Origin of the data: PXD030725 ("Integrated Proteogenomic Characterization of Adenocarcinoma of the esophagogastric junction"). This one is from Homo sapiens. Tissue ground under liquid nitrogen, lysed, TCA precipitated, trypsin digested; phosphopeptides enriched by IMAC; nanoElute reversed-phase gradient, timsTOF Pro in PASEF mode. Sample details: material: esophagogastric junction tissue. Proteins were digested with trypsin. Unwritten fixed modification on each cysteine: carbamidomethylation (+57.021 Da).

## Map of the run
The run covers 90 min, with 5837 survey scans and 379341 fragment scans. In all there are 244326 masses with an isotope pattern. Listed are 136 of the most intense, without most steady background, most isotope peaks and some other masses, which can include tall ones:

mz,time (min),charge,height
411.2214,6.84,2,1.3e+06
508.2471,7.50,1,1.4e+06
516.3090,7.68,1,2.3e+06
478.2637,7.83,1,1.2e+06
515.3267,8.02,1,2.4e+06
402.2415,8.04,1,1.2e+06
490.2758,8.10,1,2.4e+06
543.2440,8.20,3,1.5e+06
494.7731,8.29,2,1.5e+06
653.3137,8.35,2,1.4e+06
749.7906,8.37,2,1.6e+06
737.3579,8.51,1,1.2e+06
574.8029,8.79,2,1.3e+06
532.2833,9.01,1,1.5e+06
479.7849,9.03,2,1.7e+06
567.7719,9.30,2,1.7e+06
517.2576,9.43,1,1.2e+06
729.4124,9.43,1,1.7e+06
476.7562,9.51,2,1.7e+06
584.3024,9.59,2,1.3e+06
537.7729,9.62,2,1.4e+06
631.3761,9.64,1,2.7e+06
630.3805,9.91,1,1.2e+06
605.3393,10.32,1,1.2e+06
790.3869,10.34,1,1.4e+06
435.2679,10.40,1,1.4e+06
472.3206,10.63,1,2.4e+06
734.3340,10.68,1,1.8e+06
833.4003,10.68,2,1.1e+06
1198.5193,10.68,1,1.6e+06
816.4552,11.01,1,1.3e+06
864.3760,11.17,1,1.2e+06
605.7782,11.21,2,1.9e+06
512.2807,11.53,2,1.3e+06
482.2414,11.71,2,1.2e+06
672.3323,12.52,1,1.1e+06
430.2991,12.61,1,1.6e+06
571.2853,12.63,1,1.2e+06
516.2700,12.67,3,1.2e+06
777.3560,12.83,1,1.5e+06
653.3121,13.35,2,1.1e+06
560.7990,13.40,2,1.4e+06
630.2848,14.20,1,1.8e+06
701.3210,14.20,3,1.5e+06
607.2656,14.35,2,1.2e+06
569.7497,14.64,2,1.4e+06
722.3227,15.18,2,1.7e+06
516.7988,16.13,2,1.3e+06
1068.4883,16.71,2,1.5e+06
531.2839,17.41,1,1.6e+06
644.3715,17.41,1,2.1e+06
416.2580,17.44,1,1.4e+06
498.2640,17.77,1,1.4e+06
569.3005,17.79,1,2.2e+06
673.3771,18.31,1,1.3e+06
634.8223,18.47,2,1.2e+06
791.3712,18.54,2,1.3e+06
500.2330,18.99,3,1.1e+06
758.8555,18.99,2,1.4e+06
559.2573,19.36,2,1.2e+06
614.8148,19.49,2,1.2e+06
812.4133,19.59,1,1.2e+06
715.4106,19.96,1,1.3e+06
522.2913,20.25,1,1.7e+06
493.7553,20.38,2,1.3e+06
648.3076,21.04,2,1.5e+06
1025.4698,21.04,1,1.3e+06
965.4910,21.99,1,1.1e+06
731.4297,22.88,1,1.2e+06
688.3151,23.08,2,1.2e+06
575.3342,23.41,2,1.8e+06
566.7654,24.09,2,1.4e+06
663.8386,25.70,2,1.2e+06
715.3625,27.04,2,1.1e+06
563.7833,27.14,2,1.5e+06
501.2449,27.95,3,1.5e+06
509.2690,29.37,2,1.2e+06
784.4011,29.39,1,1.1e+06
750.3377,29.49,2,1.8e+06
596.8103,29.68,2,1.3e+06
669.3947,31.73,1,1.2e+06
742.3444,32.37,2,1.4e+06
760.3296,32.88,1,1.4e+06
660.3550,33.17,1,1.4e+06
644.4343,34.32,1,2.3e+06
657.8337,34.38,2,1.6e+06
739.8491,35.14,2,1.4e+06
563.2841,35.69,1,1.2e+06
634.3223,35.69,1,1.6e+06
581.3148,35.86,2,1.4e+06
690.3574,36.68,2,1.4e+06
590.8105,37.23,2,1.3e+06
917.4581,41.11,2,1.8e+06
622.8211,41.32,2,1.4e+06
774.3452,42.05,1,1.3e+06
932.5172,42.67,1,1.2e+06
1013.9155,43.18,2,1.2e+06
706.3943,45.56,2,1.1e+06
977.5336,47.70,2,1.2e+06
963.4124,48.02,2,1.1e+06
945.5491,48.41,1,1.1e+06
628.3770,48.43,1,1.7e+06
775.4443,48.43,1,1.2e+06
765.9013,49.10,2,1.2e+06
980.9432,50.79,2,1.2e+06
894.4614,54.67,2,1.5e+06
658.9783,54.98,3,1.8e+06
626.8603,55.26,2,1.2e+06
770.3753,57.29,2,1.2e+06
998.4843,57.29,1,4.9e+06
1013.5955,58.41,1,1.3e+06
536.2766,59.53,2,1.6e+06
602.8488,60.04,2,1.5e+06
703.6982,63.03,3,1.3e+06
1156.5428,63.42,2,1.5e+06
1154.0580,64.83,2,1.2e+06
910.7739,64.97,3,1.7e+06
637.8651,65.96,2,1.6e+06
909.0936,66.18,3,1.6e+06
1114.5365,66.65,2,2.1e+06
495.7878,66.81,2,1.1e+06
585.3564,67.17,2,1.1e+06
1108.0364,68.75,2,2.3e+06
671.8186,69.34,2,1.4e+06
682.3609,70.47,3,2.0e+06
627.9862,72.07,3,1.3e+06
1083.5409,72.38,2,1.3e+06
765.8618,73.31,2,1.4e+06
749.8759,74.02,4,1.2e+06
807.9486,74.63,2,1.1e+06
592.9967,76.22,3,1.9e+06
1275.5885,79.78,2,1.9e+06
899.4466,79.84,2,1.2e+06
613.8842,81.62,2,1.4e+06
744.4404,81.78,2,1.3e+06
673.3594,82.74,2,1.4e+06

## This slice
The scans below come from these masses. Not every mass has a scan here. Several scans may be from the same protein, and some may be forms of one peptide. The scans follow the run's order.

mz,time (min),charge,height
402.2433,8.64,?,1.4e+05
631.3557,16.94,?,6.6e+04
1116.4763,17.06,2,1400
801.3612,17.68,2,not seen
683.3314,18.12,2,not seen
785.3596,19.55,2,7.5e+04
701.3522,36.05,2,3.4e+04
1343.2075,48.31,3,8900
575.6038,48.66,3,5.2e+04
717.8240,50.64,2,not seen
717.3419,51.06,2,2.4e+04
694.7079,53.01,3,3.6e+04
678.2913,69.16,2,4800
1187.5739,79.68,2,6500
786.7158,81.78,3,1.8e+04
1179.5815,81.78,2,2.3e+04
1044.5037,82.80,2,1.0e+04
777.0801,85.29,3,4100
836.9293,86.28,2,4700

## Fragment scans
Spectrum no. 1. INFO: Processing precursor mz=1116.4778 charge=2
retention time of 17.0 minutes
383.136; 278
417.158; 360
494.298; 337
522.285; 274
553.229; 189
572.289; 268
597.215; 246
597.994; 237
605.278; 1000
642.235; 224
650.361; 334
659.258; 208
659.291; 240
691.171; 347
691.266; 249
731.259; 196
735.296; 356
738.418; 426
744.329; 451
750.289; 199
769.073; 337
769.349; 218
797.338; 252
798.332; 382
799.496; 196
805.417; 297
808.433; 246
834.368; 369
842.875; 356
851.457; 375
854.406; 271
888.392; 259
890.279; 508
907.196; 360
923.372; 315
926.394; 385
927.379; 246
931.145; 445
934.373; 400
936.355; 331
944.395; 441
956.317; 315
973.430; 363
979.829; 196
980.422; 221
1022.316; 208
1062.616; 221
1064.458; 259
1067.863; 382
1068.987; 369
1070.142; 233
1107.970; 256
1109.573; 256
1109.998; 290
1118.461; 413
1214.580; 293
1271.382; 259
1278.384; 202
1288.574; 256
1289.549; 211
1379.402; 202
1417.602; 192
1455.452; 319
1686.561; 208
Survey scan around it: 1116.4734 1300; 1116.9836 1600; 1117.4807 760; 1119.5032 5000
Labelled peaks: [(605.278, "y6+"), (1288.574, "y12+"), (1417.602, "y13+"), (417.158, "b4+"), (659.258, "b6+"), (944.395, "b9+"), (842.875, "y16-NH3++"), (642.235, "b6-NH3+"), (797.338, "b8-H2O+"), (798.332, "b8-NH3+"), (926.394, "b9-H2O+"), (927.379, "b9-NH3+"), (1107.970, "precursor-NH3++")]
Peptide call: EGTENQGVEPQDEVDGGDTQK (prob. 0.90)

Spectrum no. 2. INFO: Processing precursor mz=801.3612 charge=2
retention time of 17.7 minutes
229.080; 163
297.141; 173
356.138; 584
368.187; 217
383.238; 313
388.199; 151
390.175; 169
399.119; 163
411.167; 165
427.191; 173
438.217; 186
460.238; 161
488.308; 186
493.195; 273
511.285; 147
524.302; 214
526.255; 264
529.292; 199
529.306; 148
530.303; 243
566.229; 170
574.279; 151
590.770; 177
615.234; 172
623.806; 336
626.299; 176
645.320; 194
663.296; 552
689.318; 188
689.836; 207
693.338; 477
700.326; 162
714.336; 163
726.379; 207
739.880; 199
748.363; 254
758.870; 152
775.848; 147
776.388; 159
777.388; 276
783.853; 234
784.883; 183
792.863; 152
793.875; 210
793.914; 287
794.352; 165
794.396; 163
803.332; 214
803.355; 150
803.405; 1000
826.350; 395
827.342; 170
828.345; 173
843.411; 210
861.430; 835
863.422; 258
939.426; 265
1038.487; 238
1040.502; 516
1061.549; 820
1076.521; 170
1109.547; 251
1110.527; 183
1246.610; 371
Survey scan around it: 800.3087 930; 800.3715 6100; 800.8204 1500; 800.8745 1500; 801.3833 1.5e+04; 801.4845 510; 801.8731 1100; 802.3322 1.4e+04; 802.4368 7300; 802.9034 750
Labelled peaks: [(826.350, "y7+"), (939.426, "y8+"), (1038.487, "y9+"), (1109.547, "y10+"), (1246.610, "y11+"), (623.806, "y11++"), (689.318, "y12++"), (356.138, "b3+"), (493.195, "b4+"), (663.296, "b6+"), (776.388, "b7+"), (863.422, "b8+"), (792.863, "precursor-NH3++")]
Peptide call: SHMHAVISTATCMR (prob. 0.99)

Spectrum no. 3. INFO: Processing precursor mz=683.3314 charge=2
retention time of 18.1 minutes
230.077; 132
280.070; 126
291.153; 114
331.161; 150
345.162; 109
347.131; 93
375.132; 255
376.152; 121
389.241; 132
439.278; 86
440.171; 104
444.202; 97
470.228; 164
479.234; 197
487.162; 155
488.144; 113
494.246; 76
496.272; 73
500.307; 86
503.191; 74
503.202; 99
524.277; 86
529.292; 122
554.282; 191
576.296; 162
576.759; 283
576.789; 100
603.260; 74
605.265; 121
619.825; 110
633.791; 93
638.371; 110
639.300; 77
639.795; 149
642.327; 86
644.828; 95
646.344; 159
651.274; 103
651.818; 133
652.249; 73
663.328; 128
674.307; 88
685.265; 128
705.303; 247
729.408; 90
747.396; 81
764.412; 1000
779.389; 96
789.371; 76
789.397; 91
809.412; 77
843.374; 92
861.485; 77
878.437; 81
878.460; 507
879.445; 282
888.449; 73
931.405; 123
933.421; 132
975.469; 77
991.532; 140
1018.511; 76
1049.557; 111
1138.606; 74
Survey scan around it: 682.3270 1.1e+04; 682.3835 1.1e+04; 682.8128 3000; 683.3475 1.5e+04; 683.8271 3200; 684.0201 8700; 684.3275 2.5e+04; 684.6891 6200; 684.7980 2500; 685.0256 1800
Labelled peaks: [(554.282, "y4+"), (764.412, "y6+"), (878.460, "y7+"), (991.532, "y8+"), (496.272, "y8++"), (576.296, "y9++"), (375.132, "b3+"), (747.396, "y6-NH3+"), (503.191, "internal DCLN")]
Peptide call: VDCLNPINHQR (prob. 0.99)

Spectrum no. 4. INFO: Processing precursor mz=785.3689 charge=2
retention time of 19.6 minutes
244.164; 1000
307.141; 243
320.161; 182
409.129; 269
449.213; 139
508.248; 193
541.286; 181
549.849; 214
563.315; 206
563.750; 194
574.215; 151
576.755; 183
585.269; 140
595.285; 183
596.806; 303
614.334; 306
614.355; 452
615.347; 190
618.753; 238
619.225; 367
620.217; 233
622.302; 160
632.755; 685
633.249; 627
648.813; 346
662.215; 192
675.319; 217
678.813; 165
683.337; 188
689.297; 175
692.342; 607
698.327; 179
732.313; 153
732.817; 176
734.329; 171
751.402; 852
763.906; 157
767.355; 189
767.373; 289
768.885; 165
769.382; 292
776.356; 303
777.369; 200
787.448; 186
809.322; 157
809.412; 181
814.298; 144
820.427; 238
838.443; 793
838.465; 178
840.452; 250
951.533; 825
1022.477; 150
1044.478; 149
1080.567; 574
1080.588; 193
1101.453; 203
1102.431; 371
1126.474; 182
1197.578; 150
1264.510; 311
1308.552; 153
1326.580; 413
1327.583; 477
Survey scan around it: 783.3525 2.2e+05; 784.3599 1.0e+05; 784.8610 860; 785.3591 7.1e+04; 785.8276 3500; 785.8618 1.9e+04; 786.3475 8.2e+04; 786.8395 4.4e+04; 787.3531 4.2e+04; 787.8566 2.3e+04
Labelled peaks: [(244.164, "y2+"), (614.355, "y6+"), (751.402, "y7+"), (838.443, "y8+"), (951.533, "y9+"), (1080.567, "y10+"), (648.813, "y12++"), (692.342, "y13++"), (619.225, "b6+"), (732.313, "b7+"), (563.750, "b11++"), (1326.580, "b13+"), (820.427, "y8-H2O+"), (596.806, "y11-NH3++"), (683.337, "y13-H2O++"), (1308.552, "b13-H2O+"), (776.356, "precursor-H2O++"), (1327.583, "b13+ iso1")]
Peptide call: GESSEELSHGLAEPK (prob. 0.99)

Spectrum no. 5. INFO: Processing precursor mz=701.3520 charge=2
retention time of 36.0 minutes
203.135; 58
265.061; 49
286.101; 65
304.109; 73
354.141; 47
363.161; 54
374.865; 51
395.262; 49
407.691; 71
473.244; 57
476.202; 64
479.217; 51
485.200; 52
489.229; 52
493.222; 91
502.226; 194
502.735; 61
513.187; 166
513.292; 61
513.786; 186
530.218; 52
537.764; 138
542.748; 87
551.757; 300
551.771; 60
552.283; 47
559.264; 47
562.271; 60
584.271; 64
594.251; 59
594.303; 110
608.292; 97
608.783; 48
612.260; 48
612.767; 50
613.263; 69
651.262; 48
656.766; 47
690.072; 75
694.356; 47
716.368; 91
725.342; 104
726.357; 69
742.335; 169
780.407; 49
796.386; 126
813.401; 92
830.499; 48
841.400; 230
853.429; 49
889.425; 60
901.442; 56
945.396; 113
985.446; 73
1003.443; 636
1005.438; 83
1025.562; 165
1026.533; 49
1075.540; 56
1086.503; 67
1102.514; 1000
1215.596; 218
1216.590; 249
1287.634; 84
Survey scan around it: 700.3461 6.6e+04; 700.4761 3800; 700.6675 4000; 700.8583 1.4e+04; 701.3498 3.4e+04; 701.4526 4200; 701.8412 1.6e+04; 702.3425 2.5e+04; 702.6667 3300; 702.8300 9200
Labelled peaks: [(1287.634, "y12+"), (363.161, "b3+"), (716.368, "b6+"), (1003.443, "b9+"), (502.226, "b9++"), (1102.514, "b10+"), (551.757, "b10++"), (1215.596, "b11+"), (608.292, "b11++"), (796.386, "y8-H2O+"), (562.271, "y11-NH3++"), (473.244, "b4-H2O+"), (813.401, "b7-H2O+"), (407.691, "b7-NH3++"), (985.446, "b9-H2O+"), (493.222, "b9-H2O++"), (542.748, "b10-H2O++"), (612.260, "internal PQDGDV"), (1216.590, "b11+ iso1")]
Peptide call: NFTKPQDGDVIAP (prob. 0.99)

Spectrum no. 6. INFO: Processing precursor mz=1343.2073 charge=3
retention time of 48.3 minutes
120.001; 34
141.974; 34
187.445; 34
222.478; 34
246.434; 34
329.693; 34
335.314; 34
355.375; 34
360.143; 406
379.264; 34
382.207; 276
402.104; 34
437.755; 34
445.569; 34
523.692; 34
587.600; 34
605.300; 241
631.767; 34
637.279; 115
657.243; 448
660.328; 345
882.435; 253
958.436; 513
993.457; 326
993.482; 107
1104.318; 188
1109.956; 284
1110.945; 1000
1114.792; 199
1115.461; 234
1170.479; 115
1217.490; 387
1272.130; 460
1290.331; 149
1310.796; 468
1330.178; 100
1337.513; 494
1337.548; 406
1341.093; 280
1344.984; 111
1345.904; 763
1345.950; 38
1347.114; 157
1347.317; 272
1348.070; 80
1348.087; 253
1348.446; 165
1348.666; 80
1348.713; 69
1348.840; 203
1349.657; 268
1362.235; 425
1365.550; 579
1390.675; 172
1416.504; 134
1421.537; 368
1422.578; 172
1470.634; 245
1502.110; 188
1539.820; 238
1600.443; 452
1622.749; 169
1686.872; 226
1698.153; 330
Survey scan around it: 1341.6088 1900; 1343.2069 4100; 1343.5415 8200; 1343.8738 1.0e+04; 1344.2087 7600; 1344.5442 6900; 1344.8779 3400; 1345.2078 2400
Labelled peaks: no assignments
Peptide call: unassigned

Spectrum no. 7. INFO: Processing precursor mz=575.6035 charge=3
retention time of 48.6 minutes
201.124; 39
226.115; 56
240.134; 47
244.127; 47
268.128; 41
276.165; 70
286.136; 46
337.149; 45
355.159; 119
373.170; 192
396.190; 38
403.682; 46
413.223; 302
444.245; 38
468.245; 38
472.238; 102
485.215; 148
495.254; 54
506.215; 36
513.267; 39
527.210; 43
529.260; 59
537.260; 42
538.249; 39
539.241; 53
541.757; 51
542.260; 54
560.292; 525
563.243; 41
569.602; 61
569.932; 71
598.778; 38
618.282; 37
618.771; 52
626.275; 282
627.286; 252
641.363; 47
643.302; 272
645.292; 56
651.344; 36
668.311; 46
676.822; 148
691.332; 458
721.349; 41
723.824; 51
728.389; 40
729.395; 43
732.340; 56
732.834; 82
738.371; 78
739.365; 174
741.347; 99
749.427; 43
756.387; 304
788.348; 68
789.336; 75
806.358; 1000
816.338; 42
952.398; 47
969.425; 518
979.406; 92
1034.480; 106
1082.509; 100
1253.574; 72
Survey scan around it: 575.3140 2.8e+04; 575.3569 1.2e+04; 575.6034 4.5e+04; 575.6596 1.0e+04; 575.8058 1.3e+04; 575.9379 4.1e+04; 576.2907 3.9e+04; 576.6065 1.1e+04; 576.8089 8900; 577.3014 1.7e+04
Labelled peaks: [(276.165, "y2+"), (413.223, "y3+"), (560.292, "y4+"), (691.332, "y5+"), (806.358, "y6+"), (403.682, "y6++"), (969.425, "y7+"), (485.215, "y7++"), (1082.509, "y8+"), (541.757, "y8++"), (598.778, "y9++"), (1253.574, "y10+"), (627.286, "y10++"), (676.822, "y11++"), (741.347, "y12++"), (537.260, "y13+++"), (244.127, "b2+"), (373.170, "b3+"), (472.238, "b4+"), (529.260, "b5+"), (643.302, "b6+"), (756.387, "b7+"), (1034.480, "b9+"), (788.348, "y6-H2O+"), (789.336, "y6-NH3+"), (952.398, "y7-NH3+"), (618.282, "y10-H2O++"), (618.771, "y10-NH3++"), (668.311, "y11-NH3++"), (732.340, "y12-H2O++"), (732.834, "y12-NH3++"), (226.115, "b2-H2O+"), (355.159, "b3-H2O+"), (626.275, "b6-NH3+"), (738.371, "b7-H2O+"), (739.365, "b7-NH3+"), (444.245, "a4+"), (728.389, "a7+"), (569.602, "precursor-H2O+++"), (569.932, "precursor-NH3+++"), (268.128, "internal EVG-H2O"), (286.136, "internal EVG"), (542.260, "y8++ iso1")]
Peptide call: DKEVGNLYDMFHTR (prob. 0.99)

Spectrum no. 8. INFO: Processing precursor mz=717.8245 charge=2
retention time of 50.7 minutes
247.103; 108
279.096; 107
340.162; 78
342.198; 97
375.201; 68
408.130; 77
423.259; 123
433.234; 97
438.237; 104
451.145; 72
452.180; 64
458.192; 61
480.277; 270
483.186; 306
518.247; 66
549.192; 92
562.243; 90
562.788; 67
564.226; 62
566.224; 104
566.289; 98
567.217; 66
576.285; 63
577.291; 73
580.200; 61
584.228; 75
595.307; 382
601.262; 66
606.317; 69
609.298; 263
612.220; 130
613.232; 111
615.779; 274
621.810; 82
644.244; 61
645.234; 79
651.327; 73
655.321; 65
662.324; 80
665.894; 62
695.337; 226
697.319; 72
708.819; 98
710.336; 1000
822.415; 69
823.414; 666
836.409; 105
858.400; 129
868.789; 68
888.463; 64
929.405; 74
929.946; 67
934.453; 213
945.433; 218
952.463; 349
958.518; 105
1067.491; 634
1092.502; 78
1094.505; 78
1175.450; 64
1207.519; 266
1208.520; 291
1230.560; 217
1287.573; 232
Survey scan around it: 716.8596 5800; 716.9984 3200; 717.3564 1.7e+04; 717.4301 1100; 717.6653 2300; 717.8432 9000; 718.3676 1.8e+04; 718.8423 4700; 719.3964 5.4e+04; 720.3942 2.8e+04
Labelled peaks: [(423.259, "y3+"), (480.277, "y4+"), (595.307, "y5+"), (710.336, "y6+"), (823.414, "y7+"), (952.463, "y8+"), (1067.491, "y9+"), (1230.560, "y10+"), (615.779, "y10++"), (1287.573, "y11+"), (483.186, "b4+"), (612.220, "b5+"), (1175.450, "b10+"), (934.453, "y8-H2O+"), (340.162, "a3+"), (708.819, "precursor-H2O++"), (279.096, "internal YD"), (451.145, "internal DN(deam)GY")]
Peptide call: FGYDEIDN(deam)GYLK (prob. 0.99)

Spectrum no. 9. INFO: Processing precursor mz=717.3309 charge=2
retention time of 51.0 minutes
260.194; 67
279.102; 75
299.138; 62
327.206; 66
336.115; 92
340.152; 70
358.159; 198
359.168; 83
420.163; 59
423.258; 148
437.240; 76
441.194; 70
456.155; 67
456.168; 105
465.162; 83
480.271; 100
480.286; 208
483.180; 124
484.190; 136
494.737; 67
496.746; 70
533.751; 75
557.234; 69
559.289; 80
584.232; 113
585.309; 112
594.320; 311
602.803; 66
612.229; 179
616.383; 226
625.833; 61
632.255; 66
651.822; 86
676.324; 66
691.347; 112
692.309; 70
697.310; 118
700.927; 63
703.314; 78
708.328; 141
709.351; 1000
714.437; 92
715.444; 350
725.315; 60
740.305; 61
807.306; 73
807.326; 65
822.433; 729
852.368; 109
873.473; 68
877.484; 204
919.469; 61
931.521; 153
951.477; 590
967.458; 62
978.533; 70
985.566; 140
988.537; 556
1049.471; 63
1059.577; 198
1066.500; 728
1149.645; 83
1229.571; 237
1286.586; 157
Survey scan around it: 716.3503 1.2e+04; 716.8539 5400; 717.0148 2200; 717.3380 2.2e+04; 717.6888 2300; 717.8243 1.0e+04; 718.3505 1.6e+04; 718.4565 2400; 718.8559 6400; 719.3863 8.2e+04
Against scan 8, the neutral mass is about 0.99 Da lighter. Shared peaks include that scan's b4+, b5+, y3+ and y4+. Shifted by that mass: scan 8's y5+ to 594.320, y6+ to 709.351, y7+ to 822.433, y8+ to 951.477, y9+ to 1066.500.
Labelled peaks: [(260.194, "y2+"), (423.258, "y3+"), (480.286, "y4+"), (594.320, "y5+"), (709.351, "y6+"), (822.433, "y7+"), (951.477, "y8+"), (1066.500, "y9+"), (533.751, "y9++"), (1229.571, "y10+"), (1286.586, "y11+"), (483.180, "b4+"), (612.229, "b5+"), (725.315, "b6+"), (691.347, "y6-H2O+"), (1049.471, "y9-NH3+"), (584.232, "a5+"), (708.328, "precursor-H2O++"), (336.115, "internal GYD"), (358.159, "internal DEI"), (465.162, "internal GYDE")]
Peptide call: FGYDEIDNGYLK (prob. 0.99)

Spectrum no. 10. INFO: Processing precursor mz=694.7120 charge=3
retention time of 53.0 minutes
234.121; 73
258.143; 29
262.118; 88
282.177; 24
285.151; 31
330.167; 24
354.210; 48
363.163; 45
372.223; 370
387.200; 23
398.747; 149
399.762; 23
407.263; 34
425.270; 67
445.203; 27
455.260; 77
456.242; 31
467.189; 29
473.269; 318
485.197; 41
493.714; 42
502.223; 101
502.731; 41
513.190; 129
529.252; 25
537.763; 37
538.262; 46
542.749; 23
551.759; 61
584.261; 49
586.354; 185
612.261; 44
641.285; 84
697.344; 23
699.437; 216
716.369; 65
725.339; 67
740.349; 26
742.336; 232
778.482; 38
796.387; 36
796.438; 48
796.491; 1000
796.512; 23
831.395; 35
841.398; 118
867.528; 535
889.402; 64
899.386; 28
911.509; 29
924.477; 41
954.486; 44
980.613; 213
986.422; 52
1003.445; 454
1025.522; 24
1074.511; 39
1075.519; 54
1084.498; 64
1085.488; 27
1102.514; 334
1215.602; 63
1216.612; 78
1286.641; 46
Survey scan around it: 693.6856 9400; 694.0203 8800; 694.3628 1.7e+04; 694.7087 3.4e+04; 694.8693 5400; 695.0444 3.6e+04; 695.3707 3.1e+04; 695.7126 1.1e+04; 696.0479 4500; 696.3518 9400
Against scan 5, this peptide measures about 680.42 Da heavier. Shared peaks include that scan's b3+, b6+, b9+, b9++, b10+, b10++ and b11+.
Labelled peaks: [(372.223, "y3+"), (473.269, "y4+"), (586.354, "y5+"), (699.437, "y6+"), (796.491, "y7+"), (398.747, "y7++"), (867.528, "y8+"), (980.613, "y9+"), (796.438, "y15++"), (262.118, "b2+"), (363.163, "b3+"), (716.369, "b6+"), (831.395, "b7+"), (1003.445, "b9+"), (502.223, "b9++"), (1102.514, "b10+"), (551.759, "b10++"), (1215.602, "b11+"), (1286.641, "b12+"), (258.143, "y2-NH3+"), (354.210, "y3-H2O+"), (455.260, "y4-H2O+"), (456.242, "y4-NH3+"), (778.482, "y7-H2O+"), (986.422, "b9-NH3+"), (493.714, "b9-NH3++"), (1084.498, "b10-H2O+"), (1085.488, "b10-NH3+"), (542.749, "b10-H2O++"), (234.121, "a2+"), (1074.511, "a10+"), (513.190, "internal PQDGD"), (612.261, "internal PQDGDV"), (1216.612, "b11+ iso1")]
Peptide call: NFTKPQDGDVIAPLITPQK (prob. 0.99)

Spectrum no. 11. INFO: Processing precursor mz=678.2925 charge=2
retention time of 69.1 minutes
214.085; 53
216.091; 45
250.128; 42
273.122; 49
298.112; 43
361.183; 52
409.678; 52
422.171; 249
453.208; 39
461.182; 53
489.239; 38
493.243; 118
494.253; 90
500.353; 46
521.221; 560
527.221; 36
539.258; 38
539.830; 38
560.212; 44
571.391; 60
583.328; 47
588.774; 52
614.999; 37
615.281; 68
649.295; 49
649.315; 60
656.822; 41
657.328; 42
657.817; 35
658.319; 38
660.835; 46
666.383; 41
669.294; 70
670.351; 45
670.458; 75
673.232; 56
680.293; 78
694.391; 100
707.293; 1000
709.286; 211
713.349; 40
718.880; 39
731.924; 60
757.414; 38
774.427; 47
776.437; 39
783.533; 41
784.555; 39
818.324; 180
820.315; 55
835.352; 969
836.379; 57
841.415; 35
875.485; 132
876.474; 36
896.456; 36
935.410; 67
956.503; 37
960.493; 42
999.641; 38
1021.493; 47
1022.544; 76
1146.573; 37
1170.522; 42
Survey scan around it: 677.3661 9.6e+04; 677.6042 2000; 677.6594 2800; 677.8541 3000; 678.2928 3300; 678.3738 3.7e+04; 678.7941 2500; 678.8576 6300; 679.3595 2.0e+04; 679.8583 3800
Labelled peaks: [(361.183, "y3+"), (707.293, "y5+"), (835.352, "y6+"), (422.171, "b3+"), (649.295, "b5+"), (273.122, "y2-NH3+"), (818.324, "y6-NH3+"), (669.294, "precursor-H2O++")]
Peptide call: (pyro)-QYFVQWCADR (prob. 0.99)

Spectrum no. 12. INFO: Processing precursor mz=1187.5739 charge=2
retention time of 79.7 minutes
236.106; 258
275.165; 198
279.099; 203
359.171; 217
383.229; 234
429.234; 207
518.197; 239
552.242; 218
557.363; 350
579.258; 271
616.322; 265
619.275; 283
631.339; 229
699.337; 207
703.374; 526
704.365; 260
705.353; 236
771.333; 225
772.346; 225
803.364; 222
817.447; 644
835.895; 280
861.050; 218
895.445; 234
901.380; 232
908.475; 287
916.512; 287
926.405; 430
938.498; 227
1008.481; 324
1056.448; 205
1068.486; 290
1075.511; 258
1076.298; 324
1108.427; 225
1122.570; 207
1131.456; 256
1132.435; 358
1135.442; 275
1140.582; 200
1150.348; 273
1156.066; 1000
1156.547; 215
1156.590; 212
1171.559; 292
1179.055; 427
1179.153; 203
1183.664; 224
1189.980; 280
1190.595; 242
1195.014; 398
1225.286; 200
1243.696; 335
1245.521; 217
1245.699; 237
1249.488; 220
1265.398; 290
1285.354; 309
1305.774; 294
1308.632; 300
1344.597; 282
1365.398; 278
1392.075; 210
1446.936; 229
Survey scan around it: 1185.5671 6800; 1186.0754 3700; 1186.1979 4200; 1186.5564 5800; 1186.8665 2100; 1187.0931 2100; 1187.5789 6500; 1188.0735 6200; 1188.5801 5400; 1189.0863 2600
Labelled peaks: [(771.333, "y6+"), (1131.456, "y9+"), (835.895, "y14++"), (704.365, "b6+"), (817.447, "b7+"), (916.512, "b8+"), (1243.696, "b11+"), (1179.055, "precursor-NH3++")]
Peptide call: LKAEDFIVDVINMDYGM(ox)QEK (prob. 0.90)

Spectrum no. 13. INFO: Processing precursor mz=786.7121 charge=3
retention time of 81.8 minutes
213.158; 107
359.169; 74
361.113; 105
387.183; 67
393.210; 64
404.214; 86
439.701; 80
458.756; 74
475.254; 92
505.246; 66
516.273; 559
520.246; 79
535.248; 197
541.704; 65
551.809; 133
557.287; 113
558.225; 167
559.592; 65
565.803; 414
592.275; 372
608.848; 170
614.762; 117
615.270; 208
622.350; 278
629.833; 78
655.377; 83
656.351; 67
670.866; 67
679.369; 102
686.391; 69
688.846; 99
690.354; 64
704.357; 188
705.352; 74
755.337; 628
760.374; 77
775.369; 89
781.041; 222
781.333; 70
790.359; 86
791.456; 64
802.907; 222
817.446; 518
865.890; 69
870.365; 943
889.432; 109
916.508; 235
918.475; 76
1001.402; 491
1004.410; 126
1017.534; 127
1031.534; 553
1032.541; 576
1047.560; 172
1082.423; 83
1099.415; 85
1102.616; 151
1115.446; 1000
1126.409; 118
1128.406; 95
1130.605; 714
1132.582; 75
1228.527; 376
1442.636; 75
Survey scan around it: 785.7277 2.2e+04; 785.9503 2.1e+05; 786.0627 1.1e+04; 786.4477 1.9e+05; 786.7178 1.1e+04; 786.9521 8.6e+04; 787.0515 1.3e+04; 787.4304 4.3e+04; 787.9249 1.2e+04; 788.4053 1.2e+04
Relative to scan 12, this peptide measures about 16.02 Da lighter. Recurring here: that scan's b6+, b7+ and b8+. Shifted by that mass: that scan's y9+ to 1115.446.
Labelled peaks: [(404.214, "y3+"), (535.248, "y4+"), (592.275, "y5+"), (755.337, "y6+"), (870.365, "y7+"), (1001.402, "y8+"), (1115.446, "y9+"), (558.225, "y9++"), (1228.527, "y10+"), (614.762, "y10++"), (1442.636, "y12+"), (557.287, "b5+"), (704.357, "b6+"), (817.446, "b7+"), (916.508, "b8+"), (458.756, "b8++"), (1031.534, "b9+"), (516.273, "b9++"), (1130.605, "b10+"), (565.803, "b10++"), (622.350, "b11++"), (679.369, "b12++"), (387.183, "y3-NH3+"), (670.866, "b12-NH3++"), (1102.616, "a10+"), (781.041, "precursor-NH3+++"), (213.158, "internal IV"), (475.254, "internal DFIV"), (1032.541, "b9+ iso1")]
Peptide call: LKAEDFIVDVINMDYGMQEK (prob. 0.99)

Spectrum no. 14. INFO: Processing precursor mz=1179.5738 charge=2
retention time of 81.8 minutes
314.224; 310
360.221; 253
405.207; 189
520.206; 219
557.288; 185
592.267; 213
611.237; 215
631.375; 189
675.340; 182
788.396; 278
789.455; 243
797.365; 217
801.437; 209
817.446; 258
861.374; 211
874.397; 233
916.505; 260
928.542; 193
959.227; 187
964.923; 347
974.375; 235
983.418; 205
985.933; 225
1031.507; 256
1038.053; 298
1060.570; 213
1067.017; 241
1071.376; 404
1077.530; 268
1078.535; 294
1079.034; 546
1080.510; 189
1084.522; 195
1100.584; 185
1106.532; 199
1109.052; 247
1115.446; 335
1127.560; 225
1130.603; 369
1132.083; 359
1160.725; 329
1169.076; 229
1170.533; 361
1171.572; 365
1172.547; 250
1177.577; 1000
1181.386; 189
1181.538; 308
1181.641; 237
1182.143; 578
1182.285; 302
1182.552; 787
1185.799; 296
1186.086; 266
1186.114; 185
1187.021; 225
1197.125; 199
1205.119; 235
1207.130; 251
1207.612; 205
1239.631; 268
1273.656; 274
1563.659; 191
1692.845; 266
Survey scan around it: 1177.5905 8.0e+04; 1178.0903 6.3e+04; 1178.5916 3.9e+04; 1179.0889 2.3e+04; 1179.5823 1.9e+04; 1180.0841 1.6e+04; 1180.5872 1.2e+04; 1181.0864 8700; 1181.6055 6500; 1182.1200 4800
Same neutral mass as scan 13, in a different charge state and at about the same time. The peaks in common include scan 13's b5+, b7+, b8+, b10+, y5+ and y9+.
Labelled peaks: [(592.267, "y5+"), (1115.446, "y9+"), (557.288, "b5+"), (817.446, "b7+"), (916.505, "b8+"), (1130.603, "b10+"), (1106.532, "b19++")]
Peptide call: LKAEDFIVDVINMDYGMQEK (prob. 0.90)

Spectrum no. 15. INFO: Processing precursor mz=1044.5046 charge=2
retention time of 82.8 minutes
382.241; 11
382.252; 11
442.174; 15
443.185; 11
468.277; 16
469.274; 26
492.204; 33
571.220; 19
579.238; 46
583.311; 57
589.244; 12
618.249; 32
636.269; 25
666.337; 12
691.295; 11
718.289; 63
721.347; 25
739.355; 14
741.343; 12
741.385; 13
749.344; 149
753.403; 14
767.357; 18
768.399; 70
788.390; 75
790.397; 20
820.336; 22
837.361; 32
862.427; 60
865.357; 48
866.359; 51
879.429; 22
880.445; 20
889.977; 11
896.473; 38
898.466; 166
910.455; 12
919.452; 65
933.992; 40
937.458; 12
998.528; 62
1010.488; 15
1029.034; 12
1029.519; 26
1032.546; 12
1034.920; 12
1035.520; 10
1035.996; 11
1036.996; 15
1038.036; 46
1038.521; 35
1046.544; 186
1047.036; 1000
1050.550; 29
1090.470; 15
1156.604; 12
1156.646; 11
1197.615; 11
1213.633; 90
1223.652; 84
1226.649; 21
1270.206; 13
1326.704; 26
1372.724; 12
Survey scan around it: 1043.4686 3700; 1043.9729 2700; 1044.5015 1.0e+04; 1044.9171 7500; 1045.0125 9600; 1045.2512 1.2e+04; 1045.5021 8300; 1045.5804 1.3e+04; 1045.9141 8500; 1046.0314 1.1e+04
Labelled peaks: [(788.390, "y7+"), (998.528, "y9+"), (1223.652, "y11+"), (442.174, "b3+"), (589.244, "b4+"), (718.289, "b5+"), (865.357, "b6+"), (1090.470, "b8+"), (741.385, "y13-H2O++"), (837.361, "a6+"), (1035.996, "precursor-NH3++"), (866.359, "b6+ iso1")]
Peptide call: FMYFEFPQPLPVCGDIK (prob. 0.90)

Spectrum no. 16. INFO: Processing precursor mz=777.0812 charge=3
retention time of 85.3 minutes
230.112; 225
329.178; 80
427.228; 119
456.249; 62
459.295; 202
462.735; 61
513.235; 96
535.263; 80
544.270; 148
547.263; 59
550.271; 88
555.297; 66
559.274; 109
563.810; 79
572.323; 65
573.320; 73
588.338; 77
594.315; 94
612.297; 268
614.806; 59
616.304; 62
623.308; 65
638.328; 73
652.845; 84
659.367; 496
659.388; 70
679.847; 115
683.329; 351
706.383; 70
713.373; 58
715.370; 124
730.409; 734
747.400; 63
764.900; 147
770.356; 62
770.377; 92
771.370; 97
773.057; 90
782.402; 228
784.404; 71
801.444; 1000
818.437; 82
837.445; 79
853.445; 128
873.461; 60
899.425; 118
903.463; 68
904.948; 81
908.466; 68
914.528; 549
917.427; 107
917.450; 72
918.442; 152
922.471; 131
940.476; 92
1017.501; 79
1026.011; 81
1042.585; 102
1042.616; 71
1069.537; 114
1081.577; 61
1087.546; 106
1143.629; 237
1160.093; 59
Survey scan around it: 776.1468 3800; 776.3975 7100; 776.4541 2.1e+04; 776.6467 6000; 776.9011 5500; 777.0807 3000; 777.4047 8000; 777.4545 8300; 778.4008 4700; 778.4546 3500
Labelled peaks: [(459.295, "y4+"), (588.338, "y5+"), (659.367, "y6+"), (730.409, "y7+"), (801.444, "y8+"), (914.528, "y9+"), (1042.585, "y10+"), (1143.629, "y11+"), (572.323, "y11++"), (612.297, "b7+"), (683.329, "b8+"), (782.402, "b9+"), (853.445, "b10+"), (940.476, "b11+"), (1087.546, "b12+"), (713.373, "y7-NH3+"), (784.404, "y8-NH3+"), (563.810, "y11-NH3++"), (922.471, "b11-H2O+"), (1069.537, "b12-H2O+"), (230.112, "internal TQ")]
Peptide call: VAPGAESAVASFVTQLAAAEALQK (prob. 0.99)

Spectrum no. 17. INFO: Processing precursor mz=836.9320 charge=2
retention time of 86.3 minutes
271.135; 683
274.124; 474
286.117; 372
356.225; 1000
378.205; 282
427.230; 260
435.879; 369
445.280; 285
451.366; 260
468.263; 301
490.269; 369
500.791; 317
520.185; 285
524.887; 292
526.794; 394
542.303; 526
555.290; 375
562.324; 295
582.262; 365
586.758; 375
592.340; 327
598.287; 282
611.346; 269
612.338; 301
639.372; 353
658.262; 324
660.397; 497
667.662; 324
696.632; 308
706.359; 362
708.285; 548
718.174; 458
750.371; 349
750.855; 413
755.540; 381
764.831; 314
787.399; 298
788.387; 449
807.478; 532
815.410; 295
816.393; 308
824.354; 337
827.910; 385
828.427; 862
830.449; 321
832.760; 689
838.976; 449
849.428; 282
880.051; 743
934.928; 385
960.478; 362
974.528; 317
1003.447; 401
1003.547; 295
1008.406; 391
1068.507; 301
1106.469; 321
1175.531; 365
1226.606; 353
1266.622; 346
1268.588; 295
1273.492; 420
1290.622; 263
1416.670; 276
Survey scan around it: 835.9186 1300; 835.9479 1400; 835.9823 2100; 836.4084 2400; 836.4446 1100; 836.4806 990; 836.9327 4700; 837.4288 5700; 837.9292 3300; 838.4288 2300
Labelled peaks: [(960.478, "y8+"), (787.399, "y14++"), (271.135, "b3+"), (612.338, "b6+"), (1266.622, "b12+"), (598.287, "y5-NH3+"), (750.371, "y13-NH3++"), (828.427, "precursor-NH3++")]
Peptide call: VGNIIDTMITDAFLK plus a sodium ion in place of a proton (+21.982 Da), site not determined (prob. 0.30)

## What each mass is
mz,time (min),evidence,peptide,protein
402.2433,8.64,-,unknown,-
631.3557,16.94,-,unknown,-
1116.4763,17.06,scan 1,EGTENQGVEPQDEVDGGDTQK,PIKFYVE
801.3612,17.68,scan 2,SHMHAVISTATCMR,NCSTN
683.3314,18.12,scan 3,VDCLNPINHQR,PIKFYVE
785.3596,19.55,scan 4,GESSEELSHGLAEPK,CLRN3
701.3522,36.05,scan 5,NFTKPQDGDVIAP,SAMHD1
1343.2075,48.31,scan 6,unknown,-
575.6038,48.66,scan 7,DKEVGNLYDMFHTR,SAMHD1
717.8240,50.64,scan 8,FGYDEIDN(deam)GYLK,ACOX1
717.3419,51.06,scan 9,FGYDEIDNGYLK,ACOX1
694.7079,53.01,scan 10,NFTKPQDGDVIAPLITPQK,SAMHD1
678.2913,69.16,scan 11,(pyro)-QYFVQWCADR,SAMHD1
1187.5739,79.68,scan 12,LKAEDFIVDVINMDYGM(ox)QEK,SAMHD1
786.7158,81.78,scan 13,LKAEDFIVDVINMDYGMQEK,SAMHD1
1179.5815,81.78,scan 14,LKAEDFIVDVINMDYGMQEK,SAMHD1
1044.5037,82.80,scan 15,FMYFEFPQPLPVCGDIK,PTEN
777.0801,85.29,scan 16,VAPGAESAVASFVTQLAAAEALQK,NCSTN
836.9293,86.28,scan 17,VGNIIDTMITDAFLK + a sodium ion in place of a proton (+21.982 Da) (site open) (only a guess),"SAMHD1, if the peptide is right"

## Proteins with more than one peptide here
- Scans 1 and 3: 2 peptides of 1-phosphatidylinositol 3-phosphate 5-kinase (PIKFYVE, Q9Y2I7). These scans cover residues 1207-1217 and 1781-1801 of its 2098 residues.
- Scans 2 and 16: 2 peptides of Nicastrin (NCSTN, Q92542). These scans cover residues 219-232 and 291-314 of its 709 residues.
- Scans 5, 7, 10, 11, 12, 13 and 14: 5 peptides of Deoxynucleoside triphosphate triphosphohydrolase SAMHD1 (SAMHD1, Q9Y3Z3). These scans cover residues 353-366, 493-512 and 567-595 of its 626 residues. Scan 17 may belong here too.